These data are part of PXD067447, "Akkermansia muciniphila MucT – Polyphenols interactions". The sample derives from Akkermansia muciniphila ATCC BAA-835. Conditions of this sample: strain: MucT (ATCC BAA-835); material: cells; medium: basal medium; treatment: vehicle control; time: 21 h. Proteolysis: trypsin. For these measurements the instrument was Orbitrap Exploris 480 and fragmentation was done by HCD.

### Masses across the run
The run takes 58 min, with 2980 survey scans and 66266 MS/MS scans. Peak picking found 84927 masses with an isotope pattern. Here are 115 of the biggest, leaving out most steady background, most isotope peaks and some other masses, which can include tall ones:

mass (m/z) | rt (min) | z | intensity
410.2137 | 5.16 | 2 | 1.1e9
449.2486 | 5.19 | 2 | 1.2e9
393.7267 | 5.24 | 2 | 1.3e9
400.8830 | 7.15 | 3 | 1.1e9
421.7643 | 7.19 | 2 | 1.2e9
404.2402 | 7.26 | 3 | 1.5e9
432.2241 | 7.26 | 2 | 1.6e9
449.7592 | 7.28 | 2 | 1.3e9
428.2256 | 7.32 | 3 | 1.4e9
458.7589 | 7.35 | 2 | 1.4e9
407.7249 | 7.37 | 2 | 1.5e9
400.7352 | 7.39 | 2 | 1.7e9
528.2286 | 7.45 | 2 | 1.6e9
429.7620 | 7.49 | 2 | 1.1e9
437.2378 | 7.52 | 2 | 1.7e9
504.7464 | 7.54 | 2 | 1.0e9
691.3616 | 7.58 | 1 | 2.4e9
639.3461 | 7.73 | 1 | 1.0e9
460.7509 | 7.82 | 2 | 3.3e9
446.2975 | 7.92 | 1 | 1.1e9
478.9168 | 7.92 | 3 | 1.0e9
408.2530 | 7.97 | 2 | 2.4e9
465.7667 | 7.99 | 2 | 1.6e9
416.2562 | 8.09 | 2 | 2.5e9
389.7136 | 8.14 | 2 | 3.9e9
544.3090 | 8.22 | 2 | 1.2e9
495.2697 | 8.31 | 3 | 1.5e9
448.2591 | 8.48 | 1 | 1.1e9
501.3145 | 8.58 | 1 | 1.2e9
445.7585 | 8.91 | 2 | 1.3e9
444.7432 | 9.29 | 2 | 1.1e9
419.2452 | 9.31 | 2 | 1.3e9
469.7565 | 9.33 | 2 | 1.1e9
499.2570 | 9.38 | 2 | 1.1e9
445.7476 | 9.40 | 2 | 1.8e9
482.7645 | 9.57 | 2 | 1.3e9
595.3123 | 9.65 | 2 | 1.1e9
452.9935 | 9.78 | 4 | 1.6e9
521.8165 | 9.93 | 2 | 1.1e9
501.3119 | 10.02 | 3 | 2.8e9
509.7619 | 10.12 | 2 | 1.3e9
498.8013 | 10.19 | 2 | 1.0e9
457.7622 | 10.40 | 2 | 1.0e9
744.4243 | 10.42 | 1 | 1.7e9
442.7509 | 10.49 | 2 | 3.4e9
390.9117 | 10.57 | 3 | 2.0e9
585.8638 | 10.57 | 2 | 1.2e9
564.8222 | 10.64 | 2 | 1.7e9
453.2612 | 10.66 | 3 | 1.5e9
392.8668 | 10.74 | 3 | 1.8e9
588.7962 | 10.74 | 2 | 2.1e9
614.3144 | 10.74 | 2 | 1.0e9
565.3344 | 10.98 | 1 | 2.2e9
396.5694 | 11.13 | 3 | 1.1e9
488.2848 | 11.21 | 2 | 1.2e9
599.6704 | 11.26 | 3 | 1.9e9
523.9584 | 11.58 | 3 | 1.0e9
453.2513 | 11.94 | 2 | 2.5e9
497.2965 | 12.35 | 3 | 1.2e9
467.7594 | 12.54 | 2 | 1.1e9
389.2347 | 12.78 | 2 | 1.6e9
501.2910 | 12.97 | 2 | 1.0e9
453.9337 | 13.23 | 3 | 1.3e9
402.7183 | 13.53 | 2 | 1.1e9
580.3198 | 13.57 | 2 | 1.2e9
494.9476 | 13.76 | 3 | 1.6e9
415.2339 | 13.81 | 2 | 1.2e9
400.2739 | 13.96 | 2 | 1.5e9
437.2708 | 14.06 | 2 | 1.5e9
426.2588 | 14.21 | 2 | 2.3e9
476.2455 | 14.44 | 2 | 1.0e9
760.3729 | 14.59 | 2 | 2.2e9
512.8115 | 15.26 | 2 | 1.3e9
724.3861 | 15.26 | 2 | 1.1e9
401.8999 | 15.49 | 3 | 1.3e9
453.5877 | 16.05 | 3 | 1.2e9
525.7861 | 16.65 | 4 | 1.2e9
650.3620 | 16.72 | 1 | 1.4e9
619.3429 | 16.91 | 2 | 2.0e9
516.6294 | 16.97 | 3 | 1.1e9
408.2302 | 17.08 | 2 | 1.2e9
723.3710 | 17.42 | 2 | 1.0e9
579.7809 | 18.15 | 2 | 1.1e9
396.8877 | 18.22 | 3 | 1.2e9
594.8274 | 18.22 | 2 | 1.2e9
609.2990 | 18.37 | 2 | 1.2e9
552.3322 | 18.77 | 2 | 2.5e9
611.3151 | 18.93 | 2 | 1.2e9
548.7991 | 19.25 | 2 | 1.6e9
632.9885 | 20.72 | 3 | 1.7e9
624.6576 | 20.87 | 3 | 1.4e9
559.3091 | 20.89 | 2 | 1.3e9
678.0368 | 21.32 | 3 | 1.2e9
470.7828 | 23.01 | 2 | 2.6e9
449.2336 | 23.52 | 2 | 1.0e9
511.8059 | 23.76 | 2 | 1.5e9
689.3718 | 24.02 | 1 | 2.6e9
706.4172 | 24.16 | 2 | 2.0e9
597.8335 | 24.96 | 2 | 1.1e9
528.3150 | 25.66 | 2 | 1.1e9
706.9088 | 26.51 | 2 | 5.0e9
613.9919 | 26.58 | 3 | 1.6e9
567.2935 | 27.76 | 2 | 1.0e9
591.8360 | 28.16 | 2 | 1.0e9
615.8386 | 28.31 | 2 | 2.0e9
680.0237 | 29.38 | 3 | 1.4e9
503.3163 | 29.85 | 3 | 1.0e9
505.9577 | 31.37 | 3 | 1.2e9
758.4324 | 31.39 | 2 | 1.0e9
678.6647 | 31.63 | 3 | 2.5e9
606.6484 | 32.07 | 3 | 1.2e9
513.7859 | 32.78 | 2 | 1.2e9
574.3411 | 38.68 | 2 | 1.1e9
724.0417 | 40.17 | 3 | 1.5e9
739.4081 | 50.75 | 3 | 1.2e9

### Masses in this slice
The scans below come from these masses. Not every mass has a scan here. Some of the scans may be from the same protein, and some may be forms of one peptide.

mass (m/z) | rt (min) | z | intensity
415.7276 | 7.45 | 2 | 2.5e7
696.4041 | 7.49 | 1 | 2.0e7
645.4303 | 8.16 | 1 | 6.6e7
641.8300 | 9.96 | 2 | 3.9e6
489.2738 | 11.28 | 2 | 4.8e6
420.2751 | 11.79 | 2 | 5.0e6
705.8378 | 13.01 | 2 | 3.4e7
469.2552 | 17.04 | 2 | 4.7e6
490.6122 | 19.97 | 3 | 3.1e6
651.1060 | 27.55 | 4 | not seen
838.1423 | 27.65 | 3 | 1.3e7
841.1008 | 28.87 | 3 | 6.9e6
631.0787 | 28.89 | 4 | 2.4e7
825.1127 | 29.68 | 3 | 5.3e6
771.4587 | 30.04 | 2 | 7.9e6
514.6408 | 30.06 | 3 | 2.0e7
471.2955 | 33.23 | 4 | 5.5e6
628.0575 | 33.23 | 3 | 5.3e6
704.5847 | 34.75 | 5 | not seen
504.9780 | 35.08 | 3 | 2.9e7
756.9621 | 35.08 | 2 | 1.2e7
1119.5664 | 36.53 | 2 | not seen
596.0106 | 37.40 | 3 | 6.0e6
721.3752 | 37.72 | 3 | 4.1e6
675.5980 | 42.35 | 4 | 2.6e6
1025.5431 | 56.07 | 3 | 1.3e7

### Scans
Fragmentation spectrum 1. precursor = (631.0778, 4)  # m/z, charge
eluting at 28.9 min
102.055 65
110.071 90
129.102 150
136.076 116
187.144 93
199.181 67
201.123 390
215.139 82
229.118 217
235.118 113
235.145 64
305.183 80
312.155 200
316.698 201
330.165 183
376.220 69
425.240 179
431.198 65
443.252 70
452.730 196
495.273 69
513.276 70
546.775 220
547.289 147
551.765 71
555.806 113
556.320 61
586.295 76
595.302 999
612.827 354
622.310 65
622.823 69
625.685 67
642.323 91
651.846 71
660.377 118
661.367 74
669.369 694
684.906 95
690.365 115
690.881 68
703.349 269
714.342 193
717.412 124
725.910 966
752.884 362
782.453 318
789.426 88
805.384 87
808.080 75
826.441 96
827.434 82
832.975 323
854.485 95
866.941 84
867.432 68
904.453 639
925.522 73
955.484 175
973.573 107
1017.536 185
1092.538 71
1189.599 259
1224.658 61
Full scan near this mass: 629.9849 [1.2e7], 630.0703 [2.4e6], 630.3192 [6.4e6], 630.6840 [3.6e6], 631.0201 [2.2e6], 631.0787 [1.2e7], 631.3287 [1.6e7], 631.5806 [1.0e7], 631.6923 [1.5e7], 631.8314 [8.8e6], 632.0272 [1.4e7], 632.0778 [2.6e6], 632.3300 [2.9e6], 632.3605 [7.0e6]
Peak identities:
305.183: y3 +SAK
376.220: y4 +A
513.276: y5 +H
826.441: y8 +EAI
955.484: y9 +E
1092.538: y10 +H
546.775: y10²⁺
1189.599: y11 +P
595.302: y11²⁺
651.846: y12²⁺ +I
703.349: y13²⁺ +C
752.884: y14²⁺ +V
866.941: y16²⁺ +DI
808.080: y21³⁺
660.377: b5
789.426: b6 +E
904.453: b7 +D
452.730: b7²⁺
1017.536: b8 +I
129.102: y1-H2O
201.123: y2-NH3
495.273: y5-H2O
586.295: y11-H2O²⁺
235.145: a2
229.118: DI internal
235.118: PH internal
431.198: DIVC internal
102.055: Imm-E
110.071: Imm-H
136.076: Imm-Y
Best candidate: VYRQLEDIVCIPHEEAIHASAK
ID confidence: 0.99

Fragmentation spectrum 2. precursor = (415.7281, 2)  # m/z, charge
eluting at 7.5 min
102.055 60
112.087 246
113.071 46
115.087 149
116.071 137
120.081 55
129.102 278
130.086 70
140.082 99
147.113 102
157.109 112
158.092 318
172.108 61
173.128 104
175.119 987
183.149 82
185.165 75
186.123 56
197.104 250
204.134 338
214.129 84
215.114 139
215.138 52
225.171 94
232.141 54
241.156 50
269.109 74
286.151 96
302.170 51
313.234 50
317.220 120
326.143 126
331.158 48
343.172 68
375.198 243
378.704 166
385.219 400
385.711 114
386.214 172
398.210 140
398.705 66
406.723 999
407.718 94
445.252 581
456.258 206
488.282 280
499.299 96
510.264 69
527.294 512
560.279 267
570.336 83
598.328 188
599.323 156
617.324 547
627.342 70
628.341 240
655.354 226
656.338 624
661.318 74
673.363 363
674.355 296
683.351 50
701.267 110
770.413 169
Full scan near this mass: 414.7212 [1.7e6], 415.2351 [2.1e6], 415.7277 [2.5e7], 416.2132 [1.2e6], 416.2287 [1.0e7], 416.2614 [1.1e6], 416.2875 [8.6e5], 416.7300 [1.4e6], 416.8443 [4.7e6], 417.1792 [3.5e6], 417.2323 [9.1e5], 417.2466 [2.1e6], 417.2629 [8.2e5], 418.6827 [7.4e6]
Peak identities:
175.119: y1 +R
375.198: y3 +AE
488.282: y4 +L
617.324: y5 +E
214.129: b2 +GR
343.172: b3 +E
456.258: b4 +L
527.294: b5 +A
656.338: b6 +E
157.109: y1-H2O
158.092: y1-NH3
286.151: y2-H2O
378.704: y6-NH3²⁺
197.104: b2-NH3
326.143: b3-NH3
510.264: b5-NH3
499.299: a5
628.341: a6
406.723: prec-H2O²⁺
102.055: Imm-E
112.087: Imm-R-NH3
Best candidate: GRELAER
ID confidence: 0.99

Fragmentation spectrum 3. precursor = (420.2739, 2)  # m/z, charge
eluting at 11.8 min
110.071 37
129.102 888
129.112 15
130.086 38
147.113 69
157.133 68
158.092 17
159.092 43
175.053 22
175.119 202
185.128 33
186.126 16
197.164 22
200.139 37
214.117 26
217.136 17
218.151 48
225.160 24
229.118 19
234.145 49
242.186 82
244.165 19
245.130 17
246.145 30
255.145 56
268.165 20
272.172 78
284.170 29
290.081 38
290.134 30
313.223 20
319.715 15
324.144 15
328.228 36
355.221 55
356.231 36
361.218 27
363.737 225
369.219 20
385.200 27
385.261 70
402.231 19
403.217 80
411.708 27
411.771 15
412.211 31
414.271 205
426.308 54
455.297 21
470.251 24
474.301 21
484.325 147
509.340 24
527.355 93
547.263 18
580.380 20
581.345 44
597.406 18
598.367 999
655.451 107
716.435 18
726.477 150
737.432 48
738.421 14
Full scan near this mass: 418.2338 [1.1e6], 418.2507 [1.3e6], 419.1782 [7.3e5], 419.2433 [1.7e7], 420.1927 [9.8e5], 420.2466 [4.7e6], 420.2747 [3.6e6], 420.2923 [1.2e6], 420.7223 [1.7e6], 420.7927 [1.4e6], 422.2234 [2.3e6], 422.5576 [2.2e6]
Peak identities:
175.119: y1 +R
272.172: y2 +P
385.261: y3 +I
484.325: y4 +V
598.367: y5 +N
363.737: y6²⁺ +K
242.186: b2 +LK
356.231: b3 +N
455.297: b4 +V
158.092: y1-NH3
255.145: y2-NH3
581.345: y5-NH3
355.221: y6-NH3²⁺
225.160: b2-NH3
328.228: a3
411.771: prec-NH3²⁺
186.126: NV-CO internal
214.117: NV internal
Best candidate: LKNVIPR
ID confidence: 0.90

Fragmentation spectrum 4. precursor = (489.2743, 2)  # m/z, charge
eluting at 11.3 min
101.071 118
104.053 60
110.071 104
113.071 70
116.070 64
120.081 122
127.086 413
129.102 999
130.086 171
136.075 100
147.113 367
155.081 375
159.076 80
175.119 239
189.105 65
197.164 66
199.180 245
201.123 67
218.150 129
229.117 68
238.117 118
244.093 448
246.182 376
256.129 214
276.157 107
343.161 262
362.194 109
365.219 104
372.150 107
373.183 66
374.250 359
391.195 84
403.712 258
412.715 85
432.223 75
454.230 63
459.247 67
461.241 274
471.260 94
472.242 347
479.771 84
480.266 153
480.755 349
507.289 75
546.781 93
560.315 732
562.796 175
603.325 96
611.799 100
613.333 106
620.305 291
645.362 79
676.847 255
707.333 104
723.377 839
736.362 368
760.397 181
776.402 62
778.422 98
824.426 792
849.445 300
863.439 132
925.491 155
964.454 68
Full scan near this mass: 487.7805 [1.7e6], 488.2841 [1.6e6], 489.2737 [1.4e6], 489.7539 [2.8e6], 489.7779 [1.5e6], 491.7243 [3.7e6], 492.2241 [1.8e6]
Peak identities:
147.113: y1 +K
218.150: y2 +A
365.219: y3 +F
507.289: y5 +AA
736.362: y7 +ND
849.445: y8 +I
471.260: b4
613.333: b6 +AA
760.397: b7 +F
129.102: y1-H2O
130.086: y1-NH3
201.123: y2-NH3
454.230: b4-NH3
480.266: prec-H2O²⁺
343.161: IND internal
372.150: NDAA internal
120.081: Imm-F
Best candidate: KINDAAFAK
ID confidence: 0.99

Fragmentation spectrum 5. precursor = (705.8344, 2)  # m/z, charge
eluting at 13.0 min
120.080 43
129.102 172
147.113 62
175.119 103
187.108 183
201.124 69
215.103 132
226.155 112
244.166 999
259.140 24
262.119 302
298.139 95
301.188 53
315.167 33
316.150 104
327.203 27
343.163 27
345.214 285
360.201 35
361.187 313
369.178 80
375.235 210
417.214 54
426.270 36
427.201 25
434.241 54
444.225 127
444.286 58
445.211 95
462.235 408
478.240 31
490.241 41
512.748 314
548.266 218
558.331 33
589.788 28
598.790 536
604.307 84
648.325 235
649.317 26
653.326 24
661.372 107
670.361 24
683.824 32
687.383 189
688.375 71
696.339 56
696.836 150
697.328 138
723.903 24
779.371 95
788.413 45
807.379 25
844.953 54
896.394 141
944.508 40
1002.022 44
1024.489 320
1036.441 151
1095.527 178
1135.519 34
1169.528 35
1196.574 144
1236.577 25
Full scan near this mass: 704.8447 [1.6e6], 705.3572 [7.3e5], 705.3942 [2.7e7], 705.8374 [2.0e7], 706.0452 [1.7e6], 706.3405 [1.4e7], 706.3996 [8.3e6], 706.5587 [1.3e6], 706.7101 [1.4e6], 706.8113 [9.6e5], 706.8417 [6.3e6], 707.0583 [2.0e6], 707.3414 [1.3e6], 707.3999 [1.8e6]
Peak identities: no ion series assigned
Best candidate: unassigned

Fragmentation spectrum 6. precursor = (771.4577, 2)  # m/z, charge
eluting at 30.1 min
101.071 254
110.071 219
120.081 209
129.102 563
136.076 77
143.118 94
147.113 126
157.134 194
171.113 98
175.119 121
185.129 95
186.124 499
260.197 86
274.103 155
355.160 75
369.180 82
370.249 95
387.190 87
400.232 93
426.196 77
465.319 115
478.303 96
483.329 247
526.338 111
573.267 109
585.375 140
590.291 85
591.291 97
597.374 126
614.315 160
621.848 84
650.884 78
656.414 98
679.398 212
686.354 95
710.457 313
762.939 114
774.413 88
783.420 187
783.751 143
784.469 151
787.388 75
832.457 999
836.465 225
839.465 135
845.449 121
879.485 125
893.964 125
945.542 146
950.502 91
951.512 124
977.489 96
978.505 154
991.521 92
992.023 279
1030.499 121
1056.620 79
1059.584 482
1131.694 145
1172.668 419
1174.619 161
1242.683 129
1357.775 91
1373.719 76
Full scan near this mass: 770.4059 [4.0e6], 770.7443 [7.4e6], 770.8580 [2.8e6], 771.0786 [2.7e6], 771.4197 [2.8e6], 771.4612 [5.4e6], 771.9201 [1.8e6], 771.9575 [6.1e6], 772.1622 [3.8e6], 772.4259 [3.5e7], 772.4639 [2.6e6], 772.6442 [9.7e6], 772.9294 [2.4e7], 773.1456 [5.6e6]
Peak identities:
147.113: y1 +K
260.197: y2 +I
478.303: y4 +AF
832.457: y7 +PQE
945.542: y8 +I
1059.584: y9 +N
1172.668: y10 +I
650.884: y11²⁺ +K
1357.775: y12 +G
679.398: y12²⁺
185.129: b2 +AI
370.249: b4 +GK
483.329: b5 +I
597.374: b6 +N
710.457: b7 +I
129.102: y1-H2O
465.319: b5-H2O
157.134: a2
762.939: prec-NH3²⁺
355.160: PQE internal
426.196: PQEA internal
573.267: PQEAF internal
686.354: PQEAFI internal
101.071: Imm-Q
120.081: Imm-F
Best candidate: AIGKINIPQEAFIK
ID confidence: 0.99
Another precursor seems to contribute: GDTLVIHPGEHAVSLALMGEGSKQAPVTIR, charge 4, m/z 771.66; its peaks: y1 175.119, b3 274.103, b4 387.190, y5 585.375, y6 656.414, y7 784.469, y10 1056.620, y12 1242.683, y13 1373.719

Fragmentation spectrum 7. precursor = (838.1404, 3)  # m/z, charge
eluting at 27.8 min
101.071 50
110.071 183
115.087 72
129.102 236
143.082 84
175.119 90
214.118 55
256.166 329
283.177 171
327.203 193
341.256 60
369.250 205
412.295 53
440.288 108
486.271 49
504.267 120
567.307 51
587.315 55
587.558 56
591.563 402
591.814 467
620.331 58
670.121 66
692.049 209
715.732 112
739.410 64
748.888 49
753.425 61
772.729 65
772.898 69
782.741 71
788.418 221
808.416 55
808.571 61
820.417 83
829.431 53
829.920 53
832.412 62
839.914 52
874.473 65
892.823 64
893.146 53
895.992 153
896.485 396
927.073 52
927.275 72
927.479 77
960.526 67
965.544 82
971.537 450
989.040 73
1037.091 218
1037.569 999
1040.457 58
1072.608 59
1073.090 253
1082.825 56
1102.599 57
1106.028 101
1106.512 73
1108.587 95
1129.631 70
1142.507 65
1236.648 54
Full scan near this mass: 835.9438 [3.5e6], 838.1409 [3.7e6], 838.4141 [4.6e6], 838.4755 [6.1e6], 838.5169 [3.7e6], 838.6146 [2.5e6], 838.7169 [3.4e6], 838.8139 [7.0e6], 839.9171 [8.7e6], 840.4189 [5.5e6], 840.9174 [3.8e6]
Peak identities:
175.119: y1 +R
874.473: y8
971.537: y9 +P
486.271: y9²⁺
1108.587: y10 +H
1236.648: y11 +Q
895.992: y17²⁺
143.082: b2 +AA
256.166: b3 +I
369.250: b4 +I
440.288: b5 +A
115.087: a2
341.256: a4
412.295: a5
283.177: PGK internal
101.071: Imm-Q
110.071: Imm-H
Best candidate: AAIIAPGKPSVTAVQHPGVMAVIER
ID confidence: 0.90

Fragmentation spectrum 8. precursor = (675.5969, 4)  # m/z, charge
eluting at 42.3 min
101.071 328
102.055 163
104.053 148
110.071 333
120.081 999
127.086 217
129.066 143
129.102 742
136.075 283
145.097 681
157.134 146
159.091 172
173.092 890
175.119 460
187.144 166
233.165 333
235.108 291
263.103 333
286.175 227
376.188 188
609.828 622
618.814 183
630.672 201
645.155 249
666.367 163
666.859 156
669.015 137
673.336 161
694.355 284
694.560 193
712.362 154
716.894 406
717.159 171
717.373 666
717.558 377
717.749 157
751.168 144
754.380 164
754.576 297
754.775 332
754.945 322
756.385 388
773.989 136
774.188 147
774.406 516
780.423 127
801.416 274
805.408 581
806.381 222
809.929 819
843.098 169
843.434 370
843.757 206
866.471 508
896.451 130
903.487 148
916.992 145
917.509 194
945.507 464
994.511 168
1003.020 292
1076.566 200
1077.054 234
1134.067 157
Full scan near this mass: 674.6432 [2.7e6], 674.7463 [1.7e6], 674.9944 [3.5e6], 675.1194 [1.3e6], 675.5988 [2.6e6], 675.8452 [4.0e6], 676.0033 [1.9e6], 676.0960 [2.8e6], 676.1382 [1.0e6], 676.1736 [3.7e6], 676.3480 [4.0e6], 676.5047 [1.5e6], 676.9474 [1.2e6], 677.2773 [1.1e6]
Peak identities:
175.119: y1 +R
609.828: y9²⁺
666.367: y10²⁺ +I
716.894: y11²⁺ +T
774.406: y12²⁺ +D
809.929: y13²⁺ +A
866.471: y14²⁺ +L
916.992: y15²⁺ +T
945.507: y16²⁺ +G
630.672: y16³⁺
1003.020: y17²⁺ +D
669.015: y17³⁺
1134.067: y19²⁺ +DF
756.385: y19³⁺
805.408: y20³⁺ +F
843.098: y21³⁺ +I
173.092: b2 +TA
286.175: b3 +I
801.416: y13-NH3²⁺
994.511: y17-NH3²⁺
145.097: a2
235.108: FD-CO internal
263.103: FD internal
376.188: IFD internal
102.055: Imm-E
120.081: Imm-F
843.434: y21³⁺ iso1
Best candidate: TAIFDFDGTLADTIPLC(pam)REAFRR
ID confidence: 0.35
Not ruled out: TAIFDFDGTLADTLPLC(pam)REAFRR, 0.35; something unlisted, 0.30
Mass alone cannot separate the I and L versions.

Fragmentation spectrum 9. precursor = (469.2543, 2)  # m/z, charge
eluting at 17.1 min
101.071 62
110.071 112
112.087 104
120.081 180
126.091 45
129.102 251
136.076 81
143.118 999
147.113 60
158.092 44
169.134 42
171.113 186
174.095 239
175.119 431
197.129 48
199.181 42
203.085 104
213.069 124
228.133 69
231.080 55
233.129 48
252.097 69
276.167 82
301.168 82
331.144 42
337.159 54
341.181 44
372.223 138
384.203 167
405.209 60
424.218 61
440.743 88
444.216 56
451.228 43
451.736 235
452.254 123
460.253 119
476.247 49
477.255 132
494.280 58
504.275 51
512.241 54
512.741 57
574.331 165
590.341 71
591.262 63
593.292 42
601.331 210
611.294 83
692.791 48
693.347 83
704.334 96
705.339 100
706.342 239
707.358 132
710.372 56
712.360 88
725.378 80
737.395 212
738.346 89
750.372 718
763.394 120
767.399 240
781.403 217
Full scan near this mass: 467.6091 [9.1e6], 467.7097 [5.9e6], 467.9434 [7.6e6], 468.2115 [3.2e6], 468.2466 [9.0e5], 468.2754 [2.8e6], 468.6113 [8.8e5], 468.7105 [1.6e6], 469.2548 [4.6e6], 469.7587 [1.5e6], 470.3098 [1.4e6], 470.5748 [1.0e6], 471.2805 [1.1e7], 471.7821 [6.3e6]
Peak identities:
175.119: y1 +R
494.280: y3 +YR
710.372: y5 +CL
767.399: y6 +G
384.203: y6²⁺
440.743: y7²⁺ +I
171.113: b2 +GI
228.133: b3 +G
331.144: b4 +C
763.394: b7 +LYR
158.092: y1-NH3
477.255: y3-NH3
590.341: y4-NH3
693.347: y5-NH3
750.372: y6-NH3
143.118: a2
460.253: prec-H2O²⁺
112.087: Imm-R-NH3
136.076: Imm-Y
Best candidate: GIGCLYRR
ID confidence: 0.99

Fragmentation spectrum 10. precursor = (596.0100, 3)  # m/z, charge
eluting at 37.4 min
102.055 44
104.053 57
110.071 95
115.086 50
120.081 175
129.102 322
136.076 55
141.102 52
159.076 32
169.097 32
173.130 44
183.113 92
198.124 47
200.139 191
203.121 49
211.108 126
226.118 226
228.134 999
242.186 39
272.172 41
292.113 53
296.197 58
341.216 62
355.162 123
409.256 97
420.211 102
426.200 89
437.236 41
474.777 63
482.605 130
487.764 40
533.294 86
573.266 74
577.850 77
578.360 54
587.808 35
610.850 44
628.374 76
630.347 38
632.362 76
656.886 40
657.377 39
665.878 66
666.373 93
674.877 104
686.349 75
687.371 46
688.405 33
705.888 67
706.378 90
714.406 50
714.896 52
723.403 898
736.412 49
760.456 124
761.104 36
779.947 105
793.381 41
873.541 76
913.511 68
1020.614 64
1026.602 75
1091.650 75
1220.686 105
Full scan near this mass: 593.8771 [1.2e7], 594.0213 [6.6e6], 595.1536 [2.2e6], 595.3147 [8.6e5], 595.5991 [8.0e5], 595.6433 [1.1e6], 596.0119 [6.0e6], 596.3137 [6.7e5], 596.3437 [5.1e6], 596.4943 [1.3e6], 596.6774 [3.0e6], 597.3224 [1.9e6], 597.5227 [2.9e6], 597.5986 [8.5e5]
Peak identities:
292.113: y3 +TGD
420.211: y4 +K
533.294: y5 +L
632.362: y6 +V
760.456: y7 +K
873.541: y8 +I
1020.614: y9 +F
1091.650: y10 +A
1220.686: y11 +E
610.850: y11²⁺
674.877: y12²⁺ +Q
723.403: y13²⁺ +P
482.605: y13³⁺
779.947: y14²⁺ +I
228.134: b2 +IN
341.216: b3 +I
665.878: y12-H2O²⁺
666.373: y12-NH3²⁺
714.406: y13-H2O²⁺
714.896: y13-NH3²⁺
211.108: b2-NH3
200.139: a2
159.076: TG internal
198.124: PQ-CO internal
226.118: PQ internal
242.186: IK internal
355.162: PQE internal
426.200: PQEA internal
573.266: PQEAF internal
686.349: PQEAFI internal
102.055: Imm-E
120.081: Imm-F
Best candidate: INIPQEAFIKVLKTGD
ID confidence: 0.99

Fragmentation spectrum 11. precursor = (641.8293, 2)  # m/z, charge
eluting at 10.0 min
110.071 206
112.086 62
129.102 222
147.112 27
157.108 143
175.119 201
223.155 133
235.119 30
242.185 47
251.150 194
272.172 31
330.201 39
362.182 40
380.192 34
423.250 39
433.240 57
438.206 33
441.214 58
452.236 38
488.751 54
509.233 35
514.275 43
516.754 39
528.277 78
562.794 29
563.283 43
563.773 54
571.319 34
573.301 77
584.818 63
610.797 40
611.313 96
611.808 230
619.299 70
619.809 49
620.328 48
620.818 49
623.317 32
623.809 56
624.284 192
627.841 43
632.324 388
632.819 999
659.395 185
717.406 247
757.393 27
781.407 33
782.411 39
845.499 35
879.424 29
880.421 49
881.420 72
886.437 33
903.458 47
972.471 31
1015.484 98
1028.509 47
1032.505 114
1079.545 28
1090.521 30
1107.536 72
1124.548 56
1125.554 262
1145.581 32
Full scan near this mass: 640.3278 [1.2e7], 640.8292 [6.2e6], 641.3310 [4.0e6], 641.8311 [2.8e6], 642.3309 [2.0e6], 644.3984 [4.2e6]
Peak identities:
175.119: y1 +R
659.395: y6
330.201: y6²⁺
903.458: y8 +ED
452.236: y8²⁺
1032.505: y9 +E
516.754: y9²⁺
1145.581: y10 +L
573.301: y10²⁺
251.150: b2 +HL
380.192: b3 +E
509.233: b4 +E
157.108: y1-H2O
757.393: y7-NH3
886.437: y8-NH3
1015.484: y9-NH3
362.182: b3-H2O
1090.521: b10-H2O
223.155: a2
632.819: prec-H2O²⁺
110.071: Imm-H
112.086: Imm-R-NH3
Best candidate: HLEEDAGRLSR
ID confidence: 0.99

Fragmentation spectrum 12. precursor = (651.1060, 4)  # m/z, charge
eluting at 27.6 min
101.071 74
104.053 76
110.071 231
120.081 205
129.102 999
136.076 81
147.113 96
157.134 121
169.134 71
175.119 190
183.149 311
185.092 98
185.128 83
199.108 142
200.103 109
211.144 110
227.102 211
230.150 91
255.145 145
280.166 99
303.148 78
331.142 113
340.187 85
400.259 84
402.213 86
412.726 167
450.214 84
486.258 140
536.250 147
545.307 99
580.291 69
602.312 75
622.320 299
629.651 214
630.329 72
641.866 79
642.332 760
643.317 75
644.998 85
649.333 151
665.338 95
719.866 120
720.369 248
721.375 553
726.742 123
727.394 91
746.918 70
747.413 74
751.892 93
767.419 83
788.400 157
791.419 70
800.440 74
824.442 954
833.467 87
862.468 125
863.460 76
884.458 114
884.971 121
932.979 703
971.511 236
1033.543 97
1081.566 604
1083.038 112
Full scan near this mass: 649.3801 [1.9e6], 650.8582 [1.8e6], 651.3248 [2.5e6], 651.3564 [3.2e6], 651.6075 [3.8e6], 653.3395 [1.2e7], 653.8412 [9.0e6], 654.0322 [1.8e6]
Peak identities:
175.119: y1 +R
536.250: y4 +ETM
649.333: y5 +L
720.369: y6 +A
833.467: y7 +L
751.892: y13²⁺
884.458: y16²⁺ +GAH
932.979: y17²⁺ +P
622.320: y17³⁺
1081.566: y20²⁺ +PSL
721.375: y20³⁺
791.419: y22³⁺ +PI
230.150: b2 +KT
884.971: b17²⁺
101.071: Imm-Q
104.053: Imm-M
110.071: Imm-H
Best candidate: KTPIPSLPGAHQRENAALALETMR
ID confidence: 0.90

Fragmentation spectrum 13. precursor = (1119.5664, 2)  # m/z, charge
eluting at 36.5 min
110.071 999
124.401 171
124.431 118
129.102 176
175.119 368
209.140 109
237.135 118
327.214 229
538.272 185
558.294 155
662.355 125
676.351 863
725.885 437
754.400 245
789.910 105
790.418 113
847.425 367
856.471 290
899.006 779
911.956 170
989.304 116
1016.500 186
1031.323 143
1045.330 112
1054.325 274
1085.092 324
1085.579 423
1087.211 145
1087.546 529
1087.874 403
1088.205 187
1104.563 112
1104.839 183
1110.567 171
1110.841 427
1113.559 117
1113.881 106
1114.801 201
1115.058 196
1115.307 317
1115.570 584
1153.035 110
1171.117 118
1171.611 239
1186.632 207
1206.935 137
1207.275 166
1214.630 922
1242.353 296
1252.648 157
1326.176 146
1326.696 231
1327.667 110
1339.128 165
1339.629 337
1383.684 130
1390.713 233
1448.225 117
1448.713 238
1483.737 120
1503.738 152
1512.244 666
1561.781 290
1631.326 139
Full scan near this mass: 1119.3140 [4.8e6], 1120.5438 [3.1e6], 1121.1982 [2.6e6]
Peak identities:
175.119: y1 +R
538.272: y4 +FSE
1016.500: y8
1113.559: y9 +P
1448.713: y12 +FTS
1561.781: y13 +L
790.418: b8
1110.567: prec-H2O²⁺
110.071: Imm-H
Best candidate: AQGYVTGLFTSPHLVEFSER
ID confidence: 0.90

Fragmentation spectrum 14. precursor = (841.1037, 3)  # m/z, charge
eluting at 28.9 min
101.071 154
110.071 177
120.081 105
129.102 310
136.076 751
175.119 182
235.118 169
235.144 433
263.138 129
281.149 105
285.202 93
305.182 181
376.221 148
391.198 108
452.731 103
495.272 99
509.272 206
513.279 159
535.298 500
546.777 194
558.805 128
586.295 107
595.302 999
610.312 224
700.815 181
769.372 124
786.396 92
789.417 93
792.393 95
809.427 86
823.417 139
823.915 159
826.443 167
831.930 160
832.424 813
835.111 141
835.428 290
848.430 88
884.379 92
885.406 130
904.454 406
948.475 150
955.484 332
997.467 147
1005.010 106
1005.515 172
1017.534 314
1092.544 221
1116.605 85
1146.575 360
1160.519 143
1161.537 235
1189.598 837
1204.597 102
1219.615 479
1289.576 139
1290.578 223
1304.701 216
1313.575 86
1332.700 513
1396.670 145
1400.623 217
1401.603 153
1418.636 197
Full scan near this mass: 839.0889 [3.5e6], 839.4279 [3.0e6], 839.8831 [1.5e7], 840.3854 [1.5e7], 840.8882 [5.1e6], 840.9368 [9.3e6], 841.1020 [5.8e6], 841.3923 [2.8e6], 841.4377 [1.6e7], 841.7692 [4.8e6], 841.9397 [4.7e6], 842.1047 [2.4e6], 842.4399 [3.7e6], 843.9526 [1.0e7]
Same neutral mass as scan 1, in a different charge state and at about the same time. Shared peaks include scan 1's y4, y5, y8, y9, y10, y10²⁺, y11 and y11²⁺.
Peak identities:
305.182: y3 +SAK
376.221: y4 +A
513.279: y5 +H
826.443: y8 +EAI
955.484: y9 +E
1092.544: y10 +H
546.777: y10²⁺
1189.598: y11 +P
595.302: y11²⁺
809.427: y15²⁺
263.138: b2 +VY
904.454: b7
452.731: b7²⁺
1017.534: b8 +I
509.272: b8²⁺
1116.605: b9 +V
558.805: b9²⁺
1219.615: b10 +C
610.312: b10²⁺
1332.700: b11 +I
848.430: b14²⁺ +PHE
948.475: b16²⁺ +EA
1005.010: b17²⁺ +I
129.102: y1-H2O
495.272: y5-H2O
586.295: y11-H2O²⁺
235.144: a2
1304.701: a11
835.428: prec-NH3³⁺
235.118: PH internal
101.071: Imm-Q
110.071: Imm-H
136.076: Imm-Y
1005.515: b17²⁺ iso1
Best candidate: VYRQLEDIVCIPHEEAIHASAK
ID confidence: 0.98

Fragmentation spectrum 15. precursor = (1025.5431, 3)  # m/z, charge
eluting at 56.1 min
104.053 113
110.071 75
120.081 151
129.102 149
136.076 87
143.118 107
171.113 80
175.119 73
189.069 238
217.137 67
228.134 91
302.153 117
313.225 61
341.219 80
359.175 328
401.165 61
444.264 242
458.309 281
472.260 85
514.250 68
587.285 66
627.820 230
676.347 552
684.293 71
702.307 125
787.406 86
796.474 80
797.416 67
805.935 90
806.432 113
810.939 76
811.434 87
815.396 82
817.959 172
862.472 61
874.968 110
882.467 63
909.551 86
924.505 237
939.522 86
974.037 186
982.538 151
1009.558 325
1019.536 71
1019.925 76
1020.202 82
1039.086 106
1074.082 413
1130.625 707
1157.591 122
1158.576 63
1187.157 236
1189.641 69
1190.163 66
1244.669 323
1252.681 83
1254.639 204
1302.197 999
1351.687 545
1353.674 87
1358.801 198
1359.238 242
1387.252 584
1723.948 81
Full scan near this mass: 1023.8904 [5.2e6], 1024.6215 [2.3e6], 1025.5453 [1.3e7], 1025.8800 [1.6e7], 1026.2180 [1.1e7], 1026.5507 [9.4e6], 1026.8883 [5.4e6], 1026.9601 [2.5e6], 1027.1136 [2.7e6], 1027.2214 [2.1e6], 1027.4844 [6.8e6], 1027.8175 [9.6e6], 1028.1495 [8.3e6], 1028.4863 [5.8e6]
Peak identities:
175.119: y1 +R
458.309: y4 +GLL
1157.591: y10
1254.639: y11 +P
627.820: y11²⁺
1351.687: y12 +P
676.347: y12²⁺
810.939: y14²⁺ +RI
874.968: y15²⁺ +Q
924.505: y16²⁺ +V
974.037: y17²⁺ +V
1009.558: y18²⁺ +A
1074.082: y19²⁺ +E
1130.625: y20²⁺ +L
1187.157: y21²⁺ +I
1244.669: y22²⁺ +D
1302.197: y23²⁺ +D
1387.252: y25²⁺ +GI
189.069: b2 +MG
302.153: b3 +I
359.175: b4 +G
472.260: b5 +I
587.285: b6 +D
702.307: b7 +D
815.396: b8 +I
805.935: b15²⁺
1723.948: b16 +I
862.472: b16²⁺
684.293: b7-H2O
797.416: b15-NH3²⁺
444.264: a5
787.406: a8
1019.536: prec-H2O³⁺
143.118: GI-CO internal
171.113: GI internal
228.134: VQ internal
341.219: GIGI internal
401.165: GIDD internal
104.053: Imm-M
806.432: b15²⁺ iso1
811.434: y14²⁺ iso1
Best candidate: MGIGIDDILEAVVQRIPPPETEQDGLLR
ID confidence: 0.99

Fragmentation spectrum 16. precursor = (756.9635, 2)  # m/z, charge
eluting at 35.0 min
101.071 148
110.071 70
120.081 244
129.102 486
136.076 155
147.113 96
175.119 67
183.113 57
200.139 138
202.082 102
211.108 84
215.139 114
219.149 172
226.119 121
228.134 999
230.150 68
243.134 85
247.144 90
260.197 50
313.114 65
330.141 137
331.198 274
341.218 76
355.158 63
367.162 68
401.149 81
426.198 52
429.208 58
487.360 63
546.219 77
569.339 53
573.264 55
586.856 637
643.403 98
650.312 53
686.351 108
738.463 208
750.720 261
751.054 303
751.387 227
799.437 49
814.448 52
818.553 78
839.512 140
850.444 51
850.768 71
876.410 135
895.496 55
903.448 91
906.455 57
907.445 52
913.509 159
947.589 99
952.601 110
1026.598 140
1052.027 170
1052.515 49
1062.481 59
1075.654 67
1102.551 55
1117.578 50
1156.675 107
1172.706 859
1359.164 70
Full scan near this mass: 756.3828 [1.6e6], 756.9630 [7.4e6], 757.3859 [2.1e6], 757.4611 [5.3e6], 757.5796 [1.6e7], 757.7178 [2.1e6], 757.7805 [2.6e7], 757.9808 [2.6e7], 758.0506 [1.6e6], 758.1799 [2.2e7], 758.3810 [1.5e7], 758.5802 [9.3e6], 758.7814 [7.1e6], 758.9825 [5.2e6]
Compared with scan 10, this peptide measures about 273.10 Da lighter. The peaks in common include scan 10's b2 and b3. Moved by the same mass: that scan's y4 to 147.113 (y1 here), y5 to 260.197 (y2 here), y7 to 487.360 (y4 here), y10 to 818.553 (y7 here), y11 to 947.589 (y8 here).
Peak identities:
147.113: y1 +K
260.197: y2 +L
487.360: y4 +KV
818.553: y7 +AFI
947.589: y8 +E
1075.654: y9 +Q
1172.706: y10 +P
586.856: y10²⁺
643.403: y11²⁺ +I
228.134: b2 +IN
341.218: b3 +I
129.102: y1-H2O
211.108: b2-NH3
200.139: a2
426.198: PQEA internal
573.264: PQEAF internal
686.351: PQEAFI internal
101.071: Imm-Q
120.081: Imm-F
Best candidate: INIPQEAFIKVLK
ID confidence: 0.99
Another precursor seems to contribute: SNQVFVYTKPGMDITPTVMKELNKDAPEGFDPSK, charge 5, m/z 757.58; its peaks: b2 202.082, b3 330.141, y3 331.198, b4 429.208, y6 650.312, y8 876.410, y10 1062.481

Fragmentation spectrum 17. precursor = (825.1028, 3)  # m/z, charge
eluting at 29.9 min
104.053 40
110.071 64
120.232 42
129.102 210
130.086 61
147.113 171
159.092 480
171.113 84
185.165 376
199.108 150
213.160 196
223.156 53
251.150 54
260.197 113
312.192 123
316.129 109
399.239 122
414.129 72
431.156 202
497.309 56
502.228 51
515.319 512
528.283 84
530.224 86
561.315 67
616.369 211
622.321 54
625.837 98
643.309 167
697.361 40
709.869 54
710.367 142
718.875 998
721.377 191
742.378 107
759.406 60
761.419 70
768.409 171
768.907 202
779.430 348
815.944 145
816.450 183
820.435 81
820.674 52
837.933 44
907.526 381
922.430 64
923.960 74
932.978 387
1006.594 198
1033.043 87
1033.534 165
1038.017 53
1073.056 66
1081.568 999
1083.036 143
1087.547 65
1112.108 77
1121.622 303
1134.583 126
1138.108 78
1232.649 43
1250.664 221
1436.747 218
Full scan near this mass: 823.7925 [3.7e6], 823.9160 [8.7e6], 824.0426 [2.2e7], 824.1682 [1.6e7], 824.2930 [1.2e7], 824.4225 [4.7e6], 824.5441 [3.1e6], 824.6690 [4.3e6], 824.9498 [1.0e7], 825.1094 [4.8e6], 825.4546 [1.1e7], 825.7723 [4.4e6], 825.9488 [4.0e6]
Relative to scan 12, this peptide measures about 128.11 Da lighter. The peaks in common include scan 12's y17²⁺, y20²⁺ and y20³⁺.
Peak identities:
820.435: y14²⁺
932.978: y17²⁺ +PGA
1033.043: y19²⁺ +SL
1081.568: y20²⁺ +P
721.377: y20³⁺
1138.108: y21²⁺ +I
199.108: b2 +TP
312.192: b3 +I
923.960: y17-H2O²⁺
1073.056: y20-NH3²⁺
816.450: b9-H2O
171.113: a2
104.053: Imm-M
110.071: Imm-H
Best candidate: TPIPSLPGAHQRENAALALETMR
ID confidence: 0.60
Not ruled out: something unlisted, 0.40
Another precursor seems to contribute: LVWEDVKYTPGTLK, charge 2, m/z 824.95; its peaks: y1 147.113, b2 213.160, y2 260.197, b3 399.239, y5 515.319, b4 528.283, y6 616.369, b5 643.309, b6 742.378, y7 779.430, y8 907.526, y9 1006.594, b8 1033.534, y10 1121.622, b9 1134.583, y11 1250.664, y12 1436.747

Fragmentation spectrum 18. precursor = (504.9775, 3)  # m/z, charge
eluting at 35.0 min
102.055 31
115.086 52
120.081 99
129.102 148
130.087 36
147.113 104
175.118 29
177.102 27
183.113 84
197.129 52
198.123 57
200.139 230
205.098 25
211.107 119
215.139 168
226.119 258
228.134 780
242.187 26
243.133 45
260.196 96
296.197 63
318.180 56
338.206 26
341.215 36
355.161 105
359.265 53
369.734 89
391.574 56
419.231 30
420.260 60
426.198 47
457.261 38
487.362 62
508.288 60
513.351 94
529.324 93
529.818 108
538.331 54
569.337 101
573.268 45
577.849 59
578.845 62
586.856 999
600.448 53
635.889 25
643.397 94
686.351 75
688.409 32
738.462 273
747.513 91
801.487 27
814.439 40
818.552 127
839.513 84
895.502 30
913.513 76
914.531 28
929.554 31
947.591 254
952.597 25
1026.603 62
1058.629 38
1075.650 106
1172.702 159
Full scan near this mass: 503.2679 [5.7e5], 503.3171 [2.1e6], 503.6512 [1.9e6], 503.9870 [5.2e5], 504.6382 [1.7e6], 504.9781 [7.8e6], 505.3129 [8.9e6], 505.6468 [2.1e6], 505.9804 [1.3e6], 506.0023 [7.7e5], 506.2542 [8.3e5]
Same neutral mass as scan 16, at another charge and at about the same time. Shared peaks include scan 16's y2, y4, y7, y8, y9, y10, y10²⁺ and y11²⁺.
Peak identities:
147.113: y1 +K
260.196: y2 +L
359.265: y3 +V
487.362: y4 +K
600.448: y5 +I
747.513: y6 +F
818.552: y7 +A
947.591: y8 +E
1075.650: y9 +Q
538.331: y9²⁺
1172.702: y10 +P
586.856: y10²⁺
391.574: y10³⁺
643.397: y11²⁺ +I
228.134: b2 +IN
341.215: b3 +I
129.102: y1-H2O
130.087: y1-NH3
242.187: y2-H2O
1058.629: y9-NH3
529.324: y9-H2O²⁺
529.818: y9-NH3²⁺
577.849: y10-H2O²⁺
211.107: b2-NH3
420.260: b4-H2O
200.139: a2
198.123: PQ-CO internal
226.119: PQ internal
355.161: PQE internal
426.198: PQEA internal
573.268: PQEAF internal
686.351: PQEAFI internal
102.055: Imm-E
120.081: Imm-F
Best candidate: INIPQEAFIKVLK
ID confidence: 0.99

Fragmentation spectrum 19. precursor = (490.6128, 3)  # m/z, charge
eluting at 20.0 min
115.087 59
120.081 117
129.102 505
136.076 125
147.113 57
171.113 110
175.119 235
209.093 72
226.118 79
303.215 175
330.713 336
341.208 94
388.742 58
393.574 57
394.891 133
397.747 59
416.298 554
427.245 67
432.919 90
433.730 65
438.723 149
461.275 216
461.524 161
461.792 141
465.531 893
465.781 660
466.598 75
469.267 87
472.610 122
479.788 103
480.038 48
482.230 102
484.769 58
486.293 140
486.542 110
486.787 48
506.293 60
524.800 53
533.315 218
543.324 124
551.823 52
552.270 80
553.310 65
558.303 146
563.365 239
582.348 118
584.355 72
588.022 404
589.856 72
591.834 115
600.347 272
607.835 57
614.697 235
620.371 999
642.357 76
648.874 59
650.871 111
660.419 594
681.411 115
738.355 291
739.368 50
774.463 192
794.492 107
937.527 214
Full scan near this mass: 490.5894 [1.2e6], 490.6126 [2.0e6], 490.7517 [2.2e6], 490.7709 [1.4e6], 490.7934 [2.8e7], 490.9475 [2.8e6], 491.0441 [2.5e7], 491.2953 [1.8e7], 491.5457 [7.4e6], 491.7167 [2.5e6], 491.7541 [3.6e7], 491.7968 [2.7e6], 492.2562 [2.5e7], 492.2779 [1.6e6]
Peak identities:
175.119: y1 +R
484.769: y9²⁺
558.303: y10²⁺ +F
607.835: y11²⁺ +V
115.087: a2
120.081: Imm-F
Best candidate: AALVFAASADKHIR
ID confidence: 0.90

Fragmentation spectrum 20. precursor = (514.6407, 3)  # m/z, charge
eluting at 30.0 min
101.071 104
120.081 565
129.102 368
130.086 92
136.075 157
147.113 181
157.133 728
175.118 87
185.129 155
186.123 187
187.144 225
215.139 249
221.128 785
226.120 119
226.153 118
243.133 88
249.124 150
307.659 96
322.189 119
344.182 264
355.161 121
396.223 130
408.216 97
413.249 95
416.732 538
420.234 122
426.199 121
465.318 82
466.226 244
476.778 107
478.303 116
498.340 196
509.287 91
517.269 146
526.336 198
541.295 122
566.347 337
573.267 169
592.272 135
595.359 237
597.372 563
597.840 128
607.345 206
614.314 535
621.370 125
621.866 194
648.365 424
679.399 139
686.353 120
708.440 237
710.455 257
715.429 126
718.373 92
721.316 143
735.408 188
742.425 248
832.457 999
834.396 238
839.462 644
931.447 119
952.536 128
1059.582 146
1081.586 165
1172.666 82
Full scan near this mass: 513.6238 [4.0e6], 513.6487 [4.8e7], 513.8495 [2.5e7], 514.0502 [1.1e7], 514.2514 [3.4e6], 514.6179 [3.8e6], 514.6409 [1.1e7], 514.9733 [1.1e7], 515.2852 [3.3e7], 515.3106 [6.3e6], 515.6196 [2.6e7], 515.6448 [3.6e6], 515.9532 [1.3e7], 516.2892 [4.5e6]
Same neutral mass as scan 6, at another charge and at about the same time. Recurring here: scan 6's b6, b7, y1, y4, y7, y9, y10 and y12²⁺.
Peak identities:
147.113: y1 +K
478.303: y4 +AFI
607.345: y5 +E
735.408: y6 +Q
832.457: y7 +P
416.732: y7²⁺
1059.582: y9 +NI
1172.666: y10 +I
679.399: y12²⁺ +GK
185.129: b2 +AI
597.372: b6
710.455: b7 +I
129.102: y1-H2O
130.086: y1-NH3
718.373: y6-NH3
408.216: y7-NH3²⁺
465.318: b5-H2O
157.133: a2
355.161: PQE internal
413.249: GKIN internal
426.199: PQEA internal
573.267: PQEAF internal
686.353: PQEAFI internal
101.071: Imm-Q
120.081: Imm-F
Best candidate: AIGKINIPQEAFIK
ID confidence: 0.99

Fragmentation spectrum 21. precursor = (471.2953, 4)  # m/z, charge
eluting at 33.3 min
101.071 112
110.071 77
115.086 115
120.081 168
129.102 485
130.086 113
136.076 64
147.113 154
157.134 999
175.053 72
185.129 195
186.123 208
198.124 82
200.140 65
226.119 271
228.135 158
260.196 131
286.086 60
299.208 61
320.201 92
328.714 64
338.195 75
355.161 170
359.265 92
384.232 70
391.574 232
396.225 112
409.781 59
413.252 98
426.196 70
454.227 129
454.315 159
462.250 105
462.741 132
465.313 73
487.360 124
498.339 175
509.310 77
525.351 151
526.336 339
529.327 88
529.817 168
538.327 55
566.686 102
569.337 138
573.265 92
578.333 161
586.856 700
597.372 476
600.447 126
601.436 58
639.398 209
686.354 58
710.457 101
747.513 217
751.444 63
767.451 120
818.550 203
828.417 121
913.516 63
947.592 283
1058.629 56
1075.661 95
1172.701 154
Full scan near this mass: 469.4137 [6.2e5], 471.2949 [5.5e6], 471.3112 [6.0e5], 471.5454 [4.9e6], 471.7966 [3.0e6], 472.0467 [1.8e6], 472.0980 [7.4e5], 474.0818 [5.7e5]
Against scan 6, the neutral mass is about 340.25 Da heavier. Recurring here: that scan's b2, b6, b7, y1 and y2. Shifted by that mass: scan 6's y4 to 818.550 (y7 here), y7 to 1172.701 (y10 here).
Peak identities:
147.113: y1 +K
260.196: y2 +L
359.265: y3 +V
487.360: y4 +K
600.447: y5 +I
747.513: y6 +F
818.550: y7 +A
409.781: y7²⁺
947.592: y8 +E
1075.661: y9 +Q
538.327: y9²⁺
1172.701: y10 +P
586.856: y10²⁺
391.574: y10³⁺
566.686: y15³⁺
185.129: b2 +AI
597.372: b6
710.457: b7 +I
129.102: y1-H2O
130.086: y1-NH3
1058.629: y9-NH3
529.327: y9-H2O²⁺
529.817: y9-NH3²⁺
157.134: a2
186.123: GK internal
198.124: PQ-CO internal
200.140: IN-CO internal
226.119: PQ internal
228.135: IN internal
299.208: IGK internal
355.161: PQE internal
413.252: GKIN internal
426.196: PQEA internal
573.265: PQEAF internal
686.354: PQEAFI internal
101.071: Imm-Q
120.081: Imm-F
Best candidate: AIGKINIPQEAFIKVLK
ID confidence: 0.99

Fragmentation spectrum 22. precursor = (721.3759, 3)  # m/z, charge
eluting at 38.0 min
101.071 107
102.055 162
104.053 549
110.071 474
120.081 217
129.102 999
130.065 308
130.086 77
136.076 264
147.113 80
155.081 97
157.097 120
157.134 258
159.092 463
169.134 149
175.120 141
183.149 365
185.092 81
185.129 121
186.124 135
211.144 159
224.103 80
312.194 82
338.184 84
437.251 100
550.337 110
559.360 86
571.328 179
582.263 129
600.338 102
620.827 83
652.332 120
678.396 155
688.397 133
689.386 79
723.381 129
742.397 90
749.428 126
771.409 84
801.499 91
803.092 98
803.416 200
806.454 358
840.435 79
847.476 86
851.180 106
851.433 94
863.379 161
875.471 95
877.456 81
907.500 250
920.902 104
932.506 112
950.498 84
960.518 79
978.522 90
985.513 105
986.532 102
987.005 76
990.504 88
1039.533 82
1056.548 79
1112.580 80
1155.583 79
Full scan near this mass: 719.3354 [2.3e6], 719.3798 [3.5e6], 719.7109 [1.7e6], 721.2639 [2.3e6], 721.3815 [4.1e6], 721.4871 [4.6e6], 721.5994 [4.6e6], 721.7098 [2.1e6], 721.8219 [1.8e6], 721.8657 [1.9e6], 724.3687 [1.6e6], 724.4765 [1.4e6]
Peak identities: no ion series assigned
Best candidate: none found

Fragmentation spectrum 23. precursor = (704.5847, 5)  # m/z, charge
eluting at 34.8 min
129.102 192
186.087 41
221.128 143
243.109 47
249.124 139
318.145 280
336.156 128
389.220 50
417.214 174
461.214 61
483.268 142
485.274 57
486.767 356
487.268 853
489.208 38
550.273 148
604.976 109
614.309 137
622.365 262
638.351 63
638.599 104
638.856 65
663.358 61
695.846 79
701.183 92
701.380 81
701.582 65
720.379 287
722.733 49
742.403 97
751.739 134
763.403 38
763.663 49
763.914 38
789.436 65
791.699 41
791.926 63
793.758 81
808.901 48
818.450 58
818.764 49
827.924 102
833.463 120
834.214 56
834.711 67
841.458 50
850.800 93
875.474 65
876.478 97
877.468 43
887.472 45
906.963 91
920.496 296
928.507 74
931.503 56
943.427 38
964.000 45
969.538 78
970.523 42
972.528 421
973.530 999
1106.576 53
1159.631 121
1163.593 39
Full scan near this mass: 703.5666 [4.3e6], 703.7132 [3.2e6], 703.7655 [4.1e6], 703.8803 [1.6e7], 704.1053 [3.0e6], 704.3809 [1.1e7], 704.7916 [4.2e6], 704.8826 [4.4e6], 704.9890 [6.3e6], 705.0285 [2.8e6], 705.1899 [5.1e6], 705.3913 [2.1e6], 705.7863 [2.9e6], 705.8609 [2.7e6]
Peak identities: no ion series assigned
Best candidate: no peptide assigned
A peptide near this m/z would explain some peaks: SGTGWSLGLGGGGFR, charge 2, m/z 704.85; its peaks: b5 489.208, y6 550.273, y7 663.358, y8 720.379, y9 833.463, y10 920.496, y11 1106.576, y12 1163.593

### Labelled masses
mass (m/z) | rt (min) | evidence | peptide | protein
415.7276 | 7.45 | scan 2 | GRELAER | lepA
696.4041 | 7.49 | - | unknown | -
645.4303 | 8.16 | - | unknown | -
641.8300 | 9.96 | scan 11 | HLEEDAGRLSR | cysteine desulfurase (B2UNT8)
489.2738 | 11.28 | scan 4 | KINDAAFAK | UvrB/UvrC protein (B2UPG5)
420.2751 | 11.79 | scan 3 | LKNVIPR | lepA
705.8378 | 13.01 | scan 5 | unknown | -
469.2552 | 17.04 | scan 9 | GIGCLYRR | cysteine desulfurase (B2UNT8)
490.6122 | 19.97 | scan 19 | AALVFAASADKHIR | Dihydrofolate synthase/folylpolyglutamate synthase (B2UQL5)
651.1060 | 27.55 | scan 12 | KTPIPSLPGAHQRENAALALETMR | Dihydrofolate synthase/folylpolyglutamate synthase (B2UQL5)
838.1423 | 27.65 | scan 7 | AAIIAPGKPSVTAVQHPGVMAVIER | Dihydrofolate synthase/folylpolyglutamate synthase (B2UQL5)
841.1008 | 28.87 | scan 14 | VYRQLEDIVCIPHEEAIHASAK | lepA
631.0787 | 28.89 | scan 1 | VYRQLEDIVCIPHEEAIHASAK | lepA
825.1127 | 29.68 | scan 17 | TPIPSLPGAHQRENAALALETMR (uncertain) | Dihydrofolate synthase/folylpolyglutamate synthase (B2UQL5), if the peptide is right
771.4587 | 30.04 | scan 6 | AIGKINIPQEAFIK | lepA
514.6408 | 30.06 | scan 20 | AIGKINIPQEAFIK | lepA
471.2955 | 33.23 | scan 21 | AIGKINIPQEAFIKVLK | lepA
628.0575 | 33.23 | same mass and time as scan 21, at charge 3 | AIGKINIPQEAFIKVLK | lepA
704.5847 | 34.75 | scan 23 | unknown | -
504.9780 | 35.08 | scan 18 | INIPQEAFIKVLK | lepA
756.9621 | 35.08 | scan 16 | INIPQEAFIKVLK | lepA
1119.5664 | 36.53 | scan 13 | AQGYVTGLFTSPHLVEFSER | a variant or close relative of Dihydrofolate synthase/folylpolyglutamate synthase (B2UQL5)
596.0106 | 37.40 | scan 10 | INIPQEAFIKVLKTGD | lepA
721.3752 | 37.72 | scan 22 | unknown | -
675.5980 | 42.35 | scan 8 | TAIFDFDGTLADTIPLC(pam)REAFRR (only a guess) | phosphoglycolate phosphatase (B2UQ20), if the peptide is right
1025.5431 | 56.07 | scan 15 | MGIGIDDILEAVVQRIPPPETEQDGLLR | lepA

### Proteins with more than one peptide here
- Scans 1, 2, 3, 6, 10, 14, 15, 16, 18, 20 and 21: 8 peptides of Elongation factor 4 (lepA, B2UQX7). These scans cover residues 145-194, 511-524 and 580-599 of its 599 residues.
- Scans 7, 12, 13 and 19: 4 peptides of Dihydrofolate synthase/folylpolyglutamate synthase (Amuc_0918, B2UQL5) or of its close relatives. Scan 17 may belong here too.
- Scans 9 and 11: 2 peptides of cysteine desulfurase (Amuc_0470, B2UNT8). These scans cover residues 199-206 and 247-257 of its 384 residues.